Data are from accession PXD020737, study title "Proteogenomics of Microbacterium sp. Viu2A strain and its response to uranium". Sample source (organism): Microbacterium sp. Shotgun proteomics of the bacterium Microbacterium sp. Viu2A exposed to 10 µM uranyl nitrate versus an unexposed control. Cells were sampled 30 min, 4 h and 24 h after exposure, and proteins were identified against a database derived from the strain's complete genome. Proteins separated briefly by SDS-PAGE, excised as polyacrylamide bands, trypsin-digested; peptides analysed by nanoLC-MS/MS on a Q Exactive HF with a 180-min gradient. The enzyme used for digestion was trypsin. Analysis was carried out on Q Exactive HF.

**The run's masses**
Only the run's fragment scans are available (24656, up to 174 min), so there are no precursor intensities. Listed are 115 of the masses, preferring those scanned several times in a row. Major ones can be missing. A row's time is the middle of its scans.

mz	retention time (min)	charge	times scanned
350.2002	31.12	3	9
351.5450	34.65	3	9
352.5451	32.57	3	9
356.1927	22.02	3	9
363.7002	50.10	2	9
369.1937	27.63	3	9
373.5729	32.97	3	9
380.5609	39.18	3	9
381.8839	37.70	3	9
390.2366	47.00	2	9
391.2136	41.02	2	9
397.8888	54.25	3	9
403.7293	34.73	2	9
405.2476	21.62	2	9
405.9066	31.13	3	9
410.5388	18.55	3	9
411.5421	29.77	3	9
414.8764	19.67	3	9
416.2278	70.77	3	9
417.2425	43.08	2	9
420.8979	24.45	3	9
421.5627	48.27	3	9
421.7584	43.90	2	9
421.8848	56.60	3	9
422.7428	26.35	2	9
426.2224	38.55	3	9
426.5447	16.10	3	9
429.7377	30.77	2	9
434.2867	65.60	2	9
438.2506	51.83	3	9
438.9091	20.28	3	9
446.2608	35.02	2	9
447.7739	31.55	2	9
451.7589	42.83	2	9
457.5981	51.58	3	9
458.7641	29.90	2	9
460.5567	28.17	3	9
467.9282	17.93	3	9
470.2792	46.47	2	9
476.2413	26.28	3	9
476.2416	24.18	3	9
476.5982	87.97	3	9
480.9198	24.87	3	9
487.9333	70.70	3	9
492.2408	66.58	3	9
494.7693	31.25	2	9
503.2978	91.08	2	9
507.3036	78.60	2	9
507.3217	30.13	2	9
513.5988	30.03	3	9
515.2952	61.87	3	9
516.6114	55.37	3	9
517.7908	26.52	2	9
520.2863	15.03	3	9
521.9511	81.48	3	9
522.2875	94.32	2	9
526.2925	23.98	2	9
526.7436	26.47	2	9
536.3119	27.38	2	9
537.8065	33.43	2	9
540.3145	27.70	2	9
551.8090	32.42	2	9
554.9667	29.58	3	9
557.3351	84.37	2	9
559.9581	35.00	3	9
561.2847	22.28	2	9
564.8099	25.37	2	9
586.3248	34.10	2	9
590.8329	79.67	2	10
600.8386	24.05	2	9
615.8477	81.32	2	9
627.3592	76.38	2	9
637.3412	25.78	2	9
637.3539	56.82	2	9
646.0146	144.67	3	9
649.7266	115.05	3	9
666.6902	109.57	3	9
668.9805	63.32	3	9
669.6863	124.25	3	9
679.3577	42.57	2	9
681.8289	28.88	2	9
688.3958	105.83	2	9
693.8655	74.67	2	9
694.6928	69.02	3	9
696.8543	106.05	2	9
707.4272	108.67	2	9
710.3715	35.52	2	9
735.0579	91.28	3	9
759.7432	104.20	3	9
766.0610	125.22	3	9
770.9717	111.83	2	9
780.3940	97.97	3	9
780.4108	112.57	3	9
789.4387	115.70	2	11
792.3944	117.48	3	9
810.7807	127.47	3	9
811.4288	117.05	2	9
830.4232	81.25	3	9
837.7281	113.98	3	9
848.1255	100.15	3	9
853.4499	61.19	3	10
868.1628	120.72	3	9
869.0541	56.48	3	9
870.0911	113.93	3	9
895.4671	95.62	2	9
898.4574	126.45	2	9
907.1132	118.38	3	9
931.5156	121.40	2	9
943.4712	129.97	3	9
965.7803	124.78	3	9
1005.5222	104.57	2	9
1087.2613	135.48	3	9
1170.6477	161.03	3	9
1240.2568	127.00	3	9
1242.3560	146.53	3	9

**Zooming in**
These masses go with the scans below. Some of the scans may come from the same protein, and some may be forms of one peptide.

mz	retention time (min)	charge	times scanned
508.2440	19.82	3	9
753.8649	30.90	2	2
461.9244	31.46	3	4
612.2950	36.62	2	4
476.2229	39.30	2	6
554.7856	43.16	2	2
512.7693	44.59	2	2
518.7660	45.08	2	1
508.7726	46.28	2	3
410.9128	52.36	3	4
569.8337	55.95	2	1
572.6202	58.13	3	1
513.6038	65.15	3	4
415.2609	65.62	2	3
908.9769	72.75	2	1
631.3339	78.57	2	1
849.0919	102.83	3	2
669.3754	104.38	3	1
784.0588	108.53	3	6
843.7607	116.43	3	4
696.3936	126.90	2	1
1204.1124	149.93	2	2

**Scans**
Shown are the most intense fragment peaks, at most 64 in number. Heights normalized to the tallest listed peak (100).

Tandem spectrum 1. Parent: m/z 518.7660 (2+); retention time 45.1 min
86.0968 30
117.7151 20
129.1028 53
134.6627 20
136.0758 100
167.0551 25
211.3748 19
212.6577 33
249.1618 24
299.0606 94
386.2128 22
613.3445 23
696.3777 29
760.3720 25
Annotation:
86.0968: immonium L/I
136.0758: immonium Y
249.1618: a2
386.2128: y3
613.3445: y5
696.3777: y6-64
760.3720: y6
Suggested sequence: YLM(ox)LNPNR
ID confidence: very likely

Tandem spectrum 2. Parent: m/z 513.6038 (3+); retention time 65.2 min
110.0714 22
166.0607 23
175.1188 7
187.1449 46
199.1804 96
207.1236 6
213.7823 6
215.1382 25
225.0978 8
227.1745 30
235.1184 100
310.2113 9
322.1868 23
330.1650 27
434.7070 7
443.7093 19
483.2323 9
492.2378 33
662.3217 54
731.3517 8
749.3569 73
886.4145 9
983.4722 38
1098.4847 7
Annotation:
110.0714: immonium H
175.1188: y1
187.1449: int LT-28
199.1804: a2
207.1236: int PH-28
215.1382: int LT
225.0978: int HS
227.1745: b2
235.1184: int PH
310.2113: b3-18
322.1868: y2
330.1650: int TID
434.7070: y7-18^2+
443.7093: y7^2+
483.2323: y8-18^2+
492.2378: y8^2+
662.3217: y5
731.3517: y6-18
749.3569: y6
886.4145: y7
983.4722: y8
1098.4847: y9
Suggested sequence: LLTIDPHSPNEFR
ID confidence: near certain

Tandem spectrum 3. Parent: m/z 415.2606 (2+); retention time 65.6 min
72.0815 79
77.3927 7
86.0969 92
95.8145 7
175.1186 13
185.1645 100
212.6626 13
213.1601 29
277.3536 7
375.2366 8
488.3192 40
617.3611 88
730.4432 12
Annotation:
72.0815: immonium V
86.0969: immonium L/I
175.1186: y1
185.1645: a2
213.1601: b2
375.2366: y3
488.3192: y4
617.3611: y5
730.4432: y6
Suggested sequence: VLELSLR
ID confidence: near certain

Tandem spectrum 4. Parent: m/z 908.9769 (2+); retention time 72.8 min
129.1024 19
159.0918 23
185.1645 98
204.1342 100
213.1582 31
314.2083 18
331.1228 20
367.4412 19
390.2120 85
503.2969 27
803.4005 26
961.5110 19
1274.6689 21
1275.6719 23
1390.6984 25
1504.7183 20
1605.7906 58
Annotation:
129.1024: y1-18
159.0918: immonium W
185.1645: a2
204.1342: y2
213.1582: b2
314.2083: b3
331.1228: int TND
390.2120: y3
503.2969: y4
1274.6689: y12
1275.6719: y12 M+1
Suggested sequence: VITNDGGSIDKVDIWGK
ID confidence: very likely

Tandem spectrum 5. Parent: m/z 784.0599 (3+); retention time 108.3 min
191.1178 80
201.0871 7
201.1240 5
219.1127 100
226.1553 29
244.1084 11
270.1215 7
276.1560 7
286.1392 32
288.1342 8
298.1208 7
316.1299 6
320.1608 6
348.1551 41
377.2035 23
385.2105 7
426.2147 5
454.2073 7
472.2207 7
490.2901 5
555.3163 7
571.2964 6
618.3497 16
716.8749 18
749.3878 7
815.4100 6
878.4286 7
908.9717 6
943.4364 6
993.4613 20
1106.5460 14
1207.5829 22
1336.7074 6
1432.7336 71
Annotation:
191.1178: a2
201.0871: int AE
219.1127: b2
226.1553: int PK
244.1084: int WG
276.1560: y2
286.1392: int GVE
288.1342: int EW-28
298.1208: int EW-18
316.1299: int EW
320.1608: a3
348.1551: b3
377.2035: y3
385.2105: int GVEV
472.2207: int EWGV
490.2901: y4
555.3163: int PKTLD
618.3497: y6
716.8749: y13^2+
749.3878: y7
878.4286: y8
908.9717: y17^2+
993.4613: y9
1106.5460: y10
1207.5829: y11
1432.7336: y13
Suggested sequence: FAEWGVEVPKTLDEMGALTEK
ID confidence: near certain

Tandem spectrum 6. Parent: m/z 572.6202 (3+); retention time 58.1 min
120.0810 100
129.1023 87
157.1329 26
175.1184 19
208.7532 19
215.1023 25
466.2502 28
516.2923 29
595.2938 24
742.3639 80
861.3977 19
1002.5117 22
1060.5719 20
Annotation:
120.0810: immonium F
175.1184: y1
215.1023: b2
466.2502: y4
595.2938: y5
742.3639: y6
861.3977: b8
1002.5117: y8
Suggested sequence: VDAKDGQFLFEHGPR
ID confidence: near certain

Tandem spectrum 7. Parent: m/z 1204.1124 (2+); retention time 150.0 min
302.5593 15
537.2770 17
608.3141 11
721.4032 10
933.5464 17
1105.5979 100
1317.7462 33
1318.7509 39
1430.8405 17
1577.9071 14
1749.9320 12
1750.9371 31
Annotation:
537.2770: y5
608.3141: y6
721.4032: y7
933.5464: y9
1105.5979: y11
1317.7462: y13
1318.7509: y13 M+1
1430.8405: y14
1577.9071: y15
1749.9320: y17
Suggested sequence: EVNEGEGDFLLVGDVILAGTGFR
ID confidence: very likely

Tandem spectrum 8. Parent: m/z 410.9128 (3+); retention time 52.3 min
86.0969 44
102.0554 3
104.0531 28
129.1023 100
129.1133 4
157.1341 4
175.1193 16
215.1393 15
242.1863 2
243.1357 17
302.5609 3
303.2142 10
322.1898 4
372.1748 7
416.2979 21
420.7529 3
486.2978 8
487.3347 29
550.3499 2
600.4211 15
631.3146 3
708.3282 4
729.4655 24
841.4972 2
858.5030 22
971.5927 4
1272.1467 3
Annotation:
86.0969: immonium L/I
102.0554: immonium E
104.0531: immonium M
129.1133: immonium R
175.1193: y1
215.1393: int LE-28
242.1863: int KL
243.1357: int LE
303.2142: y2
372.1748: int LEE
416.2979: y3
420.7529: y7-18^2+
486.2978: y8^2+
487.3347: y4
550.3499: y9^2+
600.4211: y5
631.3146: b5
729.4655: y6
858.5030: y7
971.5927: y8
Suggested sequence: MKLEELALKR
ID confidence: near certain

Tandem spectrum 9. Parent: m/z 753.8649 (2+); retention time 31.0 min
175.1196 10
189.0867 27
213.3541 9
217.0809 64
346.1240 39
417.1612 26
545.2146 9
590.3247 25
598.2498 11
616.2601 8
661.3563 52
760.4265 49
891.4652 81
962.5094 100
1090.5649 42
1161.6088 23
Annotation:
175.1196: y1
189.0867: a2
217.0809: b2
346.1240: b3
417.1612: b4
545.2146: b5
590.3247: y5
598.2498: b6-18
616.2601: b6
661.3563: y6
760.4265: y7
891.4652: y8
962.5094: y9
1090.5649: y10
1161.6088: y11
Suggested sequence: SEEAQAMVASEAKR
ID confidence: near certain

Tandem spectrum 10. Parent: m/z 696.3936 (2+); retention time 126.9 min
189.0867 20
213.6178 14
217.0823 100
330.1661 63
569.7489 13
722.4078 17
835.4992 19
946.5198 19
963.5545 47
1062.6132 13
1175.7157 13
Annotation:
189.0867: a2
217.0823: b2
330.1661: b3
722.4078: y6
835.4992: y7
946.5198: y8-17
963.5545: y8
1062.6132: y9
1175.7157: y10
Suggested sequence: SELVQIVDLFTK
ID confidence: very likely

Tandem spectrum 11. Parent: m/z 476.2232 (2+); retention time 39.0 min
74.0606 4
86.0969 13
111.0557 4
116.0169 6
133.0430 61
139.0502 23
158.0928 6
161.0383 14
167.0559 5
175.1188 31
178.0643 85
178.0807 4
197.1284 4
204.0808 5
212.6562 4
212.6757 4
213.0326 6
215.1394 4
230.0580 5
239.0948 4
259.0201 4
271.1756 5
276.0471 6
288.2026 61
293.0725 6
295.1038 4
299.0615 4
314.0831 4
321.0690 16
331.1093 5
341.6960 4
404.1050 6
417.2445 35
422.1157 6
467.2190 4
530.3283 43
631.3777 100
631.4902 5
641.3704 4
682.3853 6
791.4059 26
Annotation:
74.0606: immonium T
86.0969: immonium L/I
133.0430: a1
158.0928: y1-17
175.1188: y1
197.1284: int TL-18
215.1394: int TL
271.1756: y2-17
288.2026: y2
293.0725: a2
321.0690: b2
404.1050: b3-18
417.2445: y3
422.1157: b3
467.2190: precursor-18^2+
530.3283: y4
631.3777: y5
791.4059: y6
Suggested sequence: C(cam)C(cam)TLELR
ID confidence: near certain

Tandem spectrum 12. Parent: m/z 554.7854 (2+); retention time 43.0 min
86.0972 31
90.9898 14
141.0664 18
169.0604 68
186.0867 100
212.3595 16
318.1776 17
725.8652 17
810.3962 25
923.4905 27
Annotation:
86.0972: immonium L/I
169.0604: b2-17
186.0867: b2
318.1776: y3
810.3962: y7
923.4905: y8
Suggested sequence: GQIYDTINGK
ID confidence: very likely

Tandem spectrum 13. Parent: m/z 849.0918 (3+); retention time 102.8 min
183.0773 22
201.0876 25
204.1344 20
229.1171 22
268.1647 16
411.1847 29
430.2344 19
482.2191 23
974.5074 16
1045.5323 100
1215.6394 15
Annotation:
183.0773: b2-18
201.0876: b2
204.1344: y2
229.1171: int ID
268.1647: int GLP
411.1847: b4-18
430.2344: y4
482.2191: b5-18
1045.5323: y9
1215.6394: y11
Suggested sequence: EAIDAVIDLENM(ox)GLPFNRTPEGK
ID confidence: toss-up

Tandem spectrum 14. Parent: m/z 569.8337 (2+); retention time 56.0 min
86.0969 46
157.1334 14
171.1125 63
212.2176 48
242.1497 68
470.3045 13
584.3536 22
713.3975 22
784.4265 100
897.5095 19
Annotation:
86.0969: immonium L/I
171.1125: b2
242.1497: b3
470.3045: y4
584.3536: y5
713.3975: y6
784.4265: y7
897.5095: y8
Suggested sequence: LGALAENPVVR
ID confidence: near certain

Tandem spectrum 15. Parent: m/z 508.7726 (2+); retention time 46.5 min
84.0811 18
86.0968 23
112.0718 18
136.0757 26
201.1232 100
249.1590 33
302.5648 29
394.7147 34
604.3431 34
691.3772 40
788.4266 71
Annotation:
86.0968: immonium L/I
201.1232: a2
394.7147: y8^2+
604.3431: y6
691.3772: y7
788.4266: y8
Suggested sequence: DLPSASTGLR
ID confidence: very likely

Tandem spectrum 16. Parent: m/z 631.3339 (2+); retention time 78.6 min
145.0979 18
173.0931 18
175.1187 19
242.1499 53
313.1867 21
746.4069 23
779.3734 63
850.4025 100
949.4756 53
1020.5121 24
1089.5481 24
Annotation:
175.1187: y1
242.1499: b3
313.1867: b4
779.3734: y7
850.4025: y8
949.4756: y9
1020.5121: y10
Suggested sequence: AGLAVAAEAFADR
ID confidence: very likely

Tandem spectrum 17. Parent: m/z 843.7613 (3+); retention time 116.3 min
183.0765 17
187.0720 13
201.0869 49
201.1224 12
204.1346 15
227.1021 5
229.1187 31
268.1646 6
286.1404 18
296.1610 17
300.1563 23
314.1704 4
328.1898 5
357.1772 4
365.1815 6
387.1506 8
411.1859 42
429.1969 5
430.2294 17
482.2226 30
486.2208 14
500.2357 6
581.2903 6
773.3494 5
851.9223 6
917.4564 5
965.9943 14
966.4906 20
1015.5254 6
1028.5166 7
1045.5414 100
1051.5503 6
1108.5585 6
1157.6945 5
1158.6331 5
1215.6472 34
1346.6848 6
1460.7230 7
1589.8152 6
Annotation:
183.0765: b2-18
187.0720: int DA
201.0869: b2
201.1224: int ID-28
204.1346: y2
227.1021: int PE
229.1187: int ID
268.1646: int GLP
286.1404: int DAV
296.1610: b3-18
300.1563: int AID
314.1704: b3
357.1772: int LEN
411.1859: b4-18
429.1969: b4
430.2294: y4
482.2226: b5-18
500.2357: b5
581.2903: b6-18
851.9223: y15^2+
965.9943: y17^2+
966.4906: y17^2+ M+1
1015.5254: y18^2+
1028.5166: y9-17
1045.5414: y9
1108.5585: y20^2+
1158.6331: y10
1215.6472: y11
1346.6848: y12
1460.7230: y13
Suggested sequence: EAIDAVIDLENMGLPFNRTPEGK
ID confidence: near certain

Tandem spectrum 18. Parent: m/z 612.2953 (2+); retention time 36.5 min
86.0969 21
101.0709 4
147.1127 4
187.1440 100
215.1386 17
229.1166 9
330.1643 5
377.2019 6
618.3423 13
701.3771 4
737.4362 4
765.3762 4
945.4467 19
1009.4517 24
Annotation:
86.0969: immonium L/I
147.1127: y1
187.1440: a2
215.1386: b2
229.1166: int LD
330.1643: b3
377.2019: y3
618.3423: y6
701.3771: y7-64
765.3762: y7
945.4467: y9-64
1009.4517: y9
Suggested sequence: TLDEM(ox)GALTEK
ID confidence: near certain

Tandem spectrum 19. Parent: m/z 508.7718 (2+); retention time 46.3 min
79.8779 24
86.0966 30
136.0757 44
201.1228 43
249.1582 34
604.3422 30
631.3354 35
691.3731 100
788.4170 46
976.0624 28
Same precursor as scan 15 and at about the same time. The peaks in common include scan 15's y6, y7 and y8.
Annotation:
86.0966: immonium L/I
201.1228: a2
604.3422: y6
691.3731: y7
788.4170: y8
Suggested sequence: DLPSASTGLR
ID confidence: very likely

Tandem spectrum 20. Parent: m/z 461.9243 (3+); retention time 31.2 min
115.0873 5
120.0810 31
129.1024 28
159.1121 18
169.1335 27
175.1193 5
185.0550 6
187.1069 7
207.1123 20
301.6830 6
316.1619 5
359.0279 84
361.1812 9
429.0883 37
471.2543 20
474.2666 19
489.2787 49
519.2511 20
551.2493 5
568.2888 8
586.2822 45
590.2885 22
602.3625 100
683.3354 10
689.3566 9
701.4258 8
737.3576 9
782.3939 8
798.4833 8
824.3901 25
Annotation:
129.1024: y1-18
301.6830: y5^2+
471.2543: b4
489.2787: y4
586.2822: b5
602.3625: y5
683.3354: b6
701.4258: y6
782.3939: b7
798.4833: y7
Suggested sequence: DNKLDPVIGREK
ID confidence: very likely

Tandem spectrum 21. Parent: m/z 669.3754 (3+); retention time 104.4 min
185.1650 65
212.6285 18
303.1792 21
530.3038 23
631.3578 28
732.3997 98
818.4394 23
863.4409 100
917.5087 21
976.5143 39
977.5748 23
Annotation:
185.1650: a2
303.1792: y3
530.3038: y5
631.3578: y6
732.3997: y7
818.4394: b7
863.4409: y8
917.5087: b8
Suggested sequence: IVDFKNTVIIMTTNLGAR
ID confidence: very likely

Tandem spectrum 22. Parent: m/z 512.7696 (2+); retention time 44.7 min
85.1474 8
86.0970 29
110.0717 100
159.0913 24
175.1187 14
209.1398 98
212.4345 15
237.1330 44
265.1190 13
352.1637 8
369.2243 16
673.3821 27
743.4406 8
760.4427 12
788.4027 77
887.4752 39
Annotation:
86.0970: immonium L/I
110.0717: immonium H
159.0913: immonium W
175.1187: y1
209.1398: a2
237.1330: b2
352.1637: b3
673.3821: y6
788.4027: y7
887.4752: y8
Suggested sequence: HVN(deam)GAWLAR
ID confidence: near certain

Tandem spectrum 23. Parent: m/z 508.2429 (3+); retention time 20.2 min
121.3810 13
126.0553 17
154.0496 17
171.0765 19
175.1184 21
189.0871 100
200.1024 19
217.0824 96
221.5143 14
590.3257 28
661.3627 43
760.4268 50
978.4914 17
Against scan 9, this peptide measures about 15.99 Da heavier. Shared peaks include that scan's b2, y1, y5, y6 and y7. Moved by the same mass: that scan's y9 to 978.4914.
Annotation:
175.1184: y1
189.0871: a2
200.1024: int AQ
217.0824: b2
590.3257: y5
661.3627: y6
760.4268: y7
978.4914: y9
Suggested sequence: SEEAQAM(ox)VASEAKR
ID confidence: very likely

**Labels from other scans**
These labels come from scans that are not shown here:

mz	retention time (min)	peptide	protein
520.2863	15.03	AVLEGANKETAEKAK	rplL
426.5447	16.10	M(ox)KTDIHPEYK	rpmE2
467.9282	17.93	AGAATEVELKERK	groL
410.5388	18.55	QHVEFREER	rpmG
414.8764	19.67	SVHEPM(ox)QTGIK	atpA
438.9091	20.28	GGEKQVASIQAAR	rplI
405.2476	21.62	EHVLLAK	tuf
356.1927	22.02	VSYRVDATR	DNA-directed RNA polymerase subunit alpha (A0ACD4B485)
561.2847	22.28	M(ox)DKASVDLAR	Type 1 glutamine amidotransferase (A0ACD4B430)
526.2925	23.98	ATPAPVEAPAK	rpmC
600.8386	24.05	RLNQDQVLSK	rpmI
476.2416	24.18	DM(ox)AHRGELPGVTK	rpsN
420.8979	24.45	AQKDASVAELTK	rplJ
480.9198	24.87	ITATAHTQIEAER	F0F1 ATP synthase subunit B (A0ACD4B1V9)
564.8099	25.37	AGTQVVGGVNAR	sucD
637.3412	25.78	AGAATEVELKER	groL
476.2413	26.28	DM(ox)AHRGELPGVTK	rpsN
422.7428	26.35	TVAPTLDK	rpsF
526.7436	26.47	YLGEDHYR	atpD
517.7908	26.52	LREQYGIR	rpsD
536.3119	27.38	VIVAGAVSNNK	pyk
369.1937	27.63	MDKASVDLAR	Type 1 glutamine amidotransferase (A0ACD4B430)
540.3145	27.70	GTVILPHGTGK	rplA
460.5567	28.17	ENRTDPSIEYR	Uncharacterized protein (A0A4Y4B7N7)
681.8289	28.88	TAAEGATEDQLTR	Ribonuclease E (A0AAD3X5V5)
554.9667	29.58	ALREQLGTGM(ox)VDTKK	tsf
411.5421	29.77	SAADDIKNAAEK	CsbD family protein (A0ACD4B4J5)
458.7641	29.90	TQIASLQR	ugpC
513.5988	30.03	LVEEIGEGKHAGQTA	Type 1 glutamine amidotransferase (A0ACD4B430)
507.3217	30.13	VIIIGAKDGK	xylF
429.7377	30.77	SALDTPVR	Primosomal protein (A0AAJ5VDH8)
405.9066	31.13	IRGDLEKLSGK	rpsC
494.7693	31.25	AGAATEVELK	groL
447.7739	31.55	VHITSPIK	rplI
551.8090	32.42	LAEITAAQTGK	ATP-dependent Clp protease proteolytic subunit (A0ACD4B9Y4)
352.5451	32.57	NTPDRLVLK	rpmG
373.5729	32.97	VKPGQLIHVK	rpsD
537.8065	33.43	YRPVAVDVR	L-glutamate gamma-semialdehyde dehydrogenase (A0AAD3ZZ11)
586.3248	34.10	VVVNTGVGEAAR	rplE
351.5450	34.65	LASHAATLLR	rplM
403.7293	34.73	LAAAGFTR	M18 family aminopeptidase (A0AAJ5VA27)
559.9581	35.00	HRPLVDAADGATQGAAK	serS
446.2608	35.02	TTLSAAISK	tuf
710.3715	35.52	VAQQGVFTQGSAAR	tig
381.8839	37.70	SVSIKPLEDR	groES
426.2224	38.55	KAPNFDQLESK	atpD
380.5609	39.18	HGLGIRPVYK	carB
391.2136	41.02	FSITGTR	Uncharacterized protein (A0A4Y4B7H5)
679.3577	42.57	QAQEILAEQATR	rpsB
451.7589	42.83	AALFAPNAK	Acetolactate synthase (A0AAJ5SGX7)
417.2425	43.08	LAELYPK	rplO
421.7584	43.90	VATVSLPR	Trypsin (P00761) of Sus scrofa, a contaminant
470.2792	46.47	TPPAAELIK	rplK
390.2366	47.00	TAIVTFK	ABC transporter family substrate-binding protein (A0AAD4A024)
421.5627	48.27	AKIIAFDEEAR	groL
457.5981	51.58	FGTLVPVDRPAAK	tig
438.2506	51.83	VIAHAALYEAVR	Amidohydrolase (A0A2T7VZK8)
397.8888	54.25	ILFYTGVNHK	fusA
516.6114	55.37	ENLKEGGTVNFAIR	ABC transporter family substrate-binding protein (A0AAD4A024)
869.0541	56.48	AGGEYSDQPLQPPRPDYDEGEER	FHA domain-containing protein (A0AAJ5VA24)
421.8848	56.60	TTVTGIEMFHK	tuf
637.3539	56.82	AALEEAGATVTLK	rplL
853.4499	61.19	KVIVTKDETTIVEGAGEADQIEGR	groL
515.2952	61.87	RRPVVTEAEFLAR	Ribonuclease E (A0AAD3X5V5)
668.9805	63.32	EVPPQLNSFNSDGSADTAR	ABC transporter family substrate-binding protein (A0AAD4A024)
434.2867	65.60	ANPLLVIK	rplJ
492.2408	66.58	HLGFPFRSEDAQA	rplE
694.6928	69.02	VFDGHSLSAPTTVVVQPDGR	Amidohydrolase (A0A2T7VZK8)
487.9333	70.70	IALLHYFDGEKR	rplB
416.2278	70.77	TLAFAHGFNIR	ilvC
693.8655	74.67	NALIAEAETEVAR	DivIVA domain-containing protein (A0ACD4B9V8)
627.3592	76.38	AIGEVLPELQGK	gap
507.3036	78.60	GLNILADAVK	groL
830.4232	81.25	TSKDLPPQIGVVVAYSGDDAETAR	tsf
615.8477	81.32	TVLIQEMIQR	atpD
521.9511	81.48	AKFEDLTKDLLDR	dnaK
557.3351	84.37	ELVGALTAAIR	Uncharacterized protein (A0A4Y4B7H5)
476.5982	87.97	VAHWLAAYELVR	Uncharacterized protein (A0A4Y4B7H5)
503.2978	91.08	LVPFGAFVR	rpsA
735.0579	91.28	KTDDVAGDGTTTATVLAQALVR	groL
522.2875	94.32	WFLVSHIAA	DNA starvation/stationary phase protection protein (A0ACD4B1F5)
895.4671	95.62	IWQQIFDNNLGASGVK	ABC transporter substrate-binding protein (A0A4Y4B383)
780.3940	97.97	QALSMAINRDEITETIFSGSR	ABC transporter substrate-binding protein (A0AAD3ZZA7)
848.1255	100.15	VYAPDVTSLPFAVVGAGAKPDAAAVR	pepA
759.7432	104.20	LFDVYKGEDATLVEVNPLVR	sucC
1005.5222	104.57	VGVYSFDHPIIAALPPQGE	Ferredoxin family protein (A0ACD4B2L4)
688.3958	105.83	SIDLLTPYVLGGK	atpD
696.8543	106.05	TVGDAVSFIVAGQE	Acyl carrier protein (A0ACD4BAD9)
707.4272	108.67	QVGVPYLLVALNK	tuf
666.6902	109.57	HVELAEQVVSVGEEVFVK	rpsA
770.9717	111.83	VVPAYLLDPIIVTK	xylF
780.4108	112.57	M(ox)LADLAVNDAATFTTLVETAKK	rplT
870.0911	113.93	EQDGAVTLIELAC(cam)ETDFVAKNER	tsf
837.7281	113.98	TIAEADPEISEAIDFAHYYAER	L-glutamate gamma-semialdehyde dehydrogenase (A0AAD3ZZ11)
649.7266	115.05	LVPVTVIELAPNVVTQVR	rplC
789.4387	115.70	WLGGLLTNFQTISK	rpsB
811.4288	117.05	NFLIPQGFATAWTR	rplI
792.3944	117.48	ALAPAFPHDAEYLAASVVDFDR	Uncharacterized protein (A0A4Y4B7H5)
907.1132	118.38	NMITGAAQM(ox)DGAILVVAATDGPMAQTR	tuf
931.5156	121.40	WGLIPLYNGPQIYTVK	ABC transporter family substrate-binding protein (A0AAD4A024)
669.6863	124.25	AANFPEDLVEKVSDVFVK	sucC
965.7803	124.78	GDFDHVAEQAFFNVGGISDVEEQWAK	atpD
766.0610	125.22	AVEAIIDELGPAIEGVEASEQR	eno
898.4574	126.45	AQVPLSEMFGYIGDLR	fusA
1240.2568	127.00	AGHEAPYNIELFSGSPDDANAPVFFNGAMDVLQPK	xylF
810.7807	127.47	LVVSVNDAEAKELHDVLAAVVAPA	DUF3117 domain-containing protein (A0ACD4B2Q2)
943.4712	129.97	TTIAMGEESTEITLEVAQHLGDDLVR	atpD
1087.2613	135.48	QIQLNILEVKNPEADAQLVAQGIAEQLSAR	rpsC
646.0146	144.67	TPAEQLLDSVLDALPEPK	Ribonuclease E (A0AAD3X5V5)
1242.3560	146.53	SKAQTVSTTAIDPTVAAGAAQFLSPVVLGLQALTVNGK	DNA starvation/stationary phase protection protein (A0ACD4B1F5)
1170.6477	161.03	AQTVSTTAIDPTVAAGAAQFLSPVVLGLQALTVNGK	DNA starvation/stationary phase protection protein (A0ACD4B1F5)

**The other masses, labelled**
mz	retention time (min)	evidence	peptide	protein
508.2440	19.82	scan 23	SEEAQAM(ox)VASEAKR	rpsF
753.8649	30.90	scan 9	SEEAQAMVASEAKR	rpsF
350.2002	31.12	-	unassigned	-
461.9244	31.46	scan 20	DNKLDPVIGREK	ATP-dependent Clp protease ATP-binding protein (A0A4Y4BBA9)
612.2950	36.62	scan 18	TLDEM(ox)GALTEK	Extracellular solute-binding protein (A0AAJ5V9D1)
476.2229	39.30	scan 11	C(cam)C(cam)TLELR	Amidinotransferase (A0A4Y4BAQ2)
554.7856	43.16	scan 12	GQIYDTINGK	Extracellular solute-binding protein (A0AAD3X520)
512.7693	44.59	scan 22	HVN(deam)GAWLAR	Peptidase M13 (A0AAD3X4Q1)
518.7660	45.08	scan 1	YLM(ox)LNPNR	Response regulator transcription factor (A0ACD4B3V8)
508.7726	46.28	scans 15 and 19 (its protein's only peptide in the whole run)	DLPSASTGLR	Type III polyketide synthase (A0ACD4B9F7) (rests on one peptide)
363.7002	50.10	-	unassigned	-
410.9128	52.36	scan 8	MKLEELALKR	AAA domain-containing protein (A0AAD3ZYJ2)
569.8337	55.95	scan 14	LGALAENPVVR	CCA tRNA nucleotidyltransferase (A0AAD3WZQ4)
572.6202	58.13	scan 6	VDAKDGQFLFEHGPR	ATP-dependent Clp protease ATP-binding protein (A0A4Y4BBA9)
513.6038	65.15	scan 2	LLTIDPHSPNEFR	Peptidase M13 (A0AAD3X4Q1)
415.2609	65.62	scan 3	VLELSLR	ATP-dependent Clp protease ATP-binding protein (A0A4Y4BBA9)
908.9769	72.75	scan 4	VITNDGGSIDKVDIWGK	rpsF
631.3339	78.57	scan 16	AGLAVAAEAFADR	pxpA
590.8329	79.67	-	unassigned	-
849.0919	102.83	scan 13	EAIDAVIDLENM(ox)GLPFNRTPEGK (uncertain)	sdhA, if the peptide is right
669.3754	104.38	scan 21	IVDFKNTVIIMTTNLGAR	ATP-dependent Clp protease ATP-binding protein (A0A4Y4BBA9)
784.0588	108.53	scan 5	FAEWGVEVPKTLDEMGALTEK	a variant or close relative of Extracellular solute-binding protein (A0AAJ5V9D1)
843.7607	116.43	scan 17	EAIDAVIDLENMGLPFNRTPEGK	sdhA
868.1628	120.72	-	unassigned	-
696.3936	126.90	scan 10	SELVQIVDLFTK	ATP-dependent Clp protease ATP-binding protein (A0A4Y4BBA9)
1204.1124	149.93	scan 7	EVNEGEGDFLLVGDVILAGTGFR	Amidinotransferase (A0A4Y4BAQ2)

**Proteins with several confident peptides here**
- Scans 2 and 22: 2 peptides of Peptidase M13 (F6W70_01225, A0AAD3X4Q1, Microbacterium maritypicum). These scans cover residues 27-35 and 608-620 of its 654 residues.
- Scans 3, 6, 10, 20 and 21: 5 peptides of ATP-dependent Clp protease ATP-binding protein (F6W70_02015, A0A4Y4BBA9, Microbacterium maritypicum). These scans cover residues 87-93, 184-195, 654-671, 725-736 and 802-816 of its 844 residues.
- Scans 4, 9 and 23: 2 peptides of 30S ribosomal protein S6 (rpsF, A0ACD4B662, Microbacterium maritypicum). These scans cover residues 30-46 and 94-107 of its 122 residues.
- Scans 5 and 18: 2 peptides of Extracellular solute-binding protein (PWF71_13310, A0AAJ5V9D1, Microbacterium maritypicum) or of its close relatives.
- Scans 7 and 11: 2 peptides of Amidinotransferase (F6W70_01740, A0A4Y4BAQ2, Microbacterium maritypicum). These scans cover residues 127-149 and 283-289 of its 292 residues.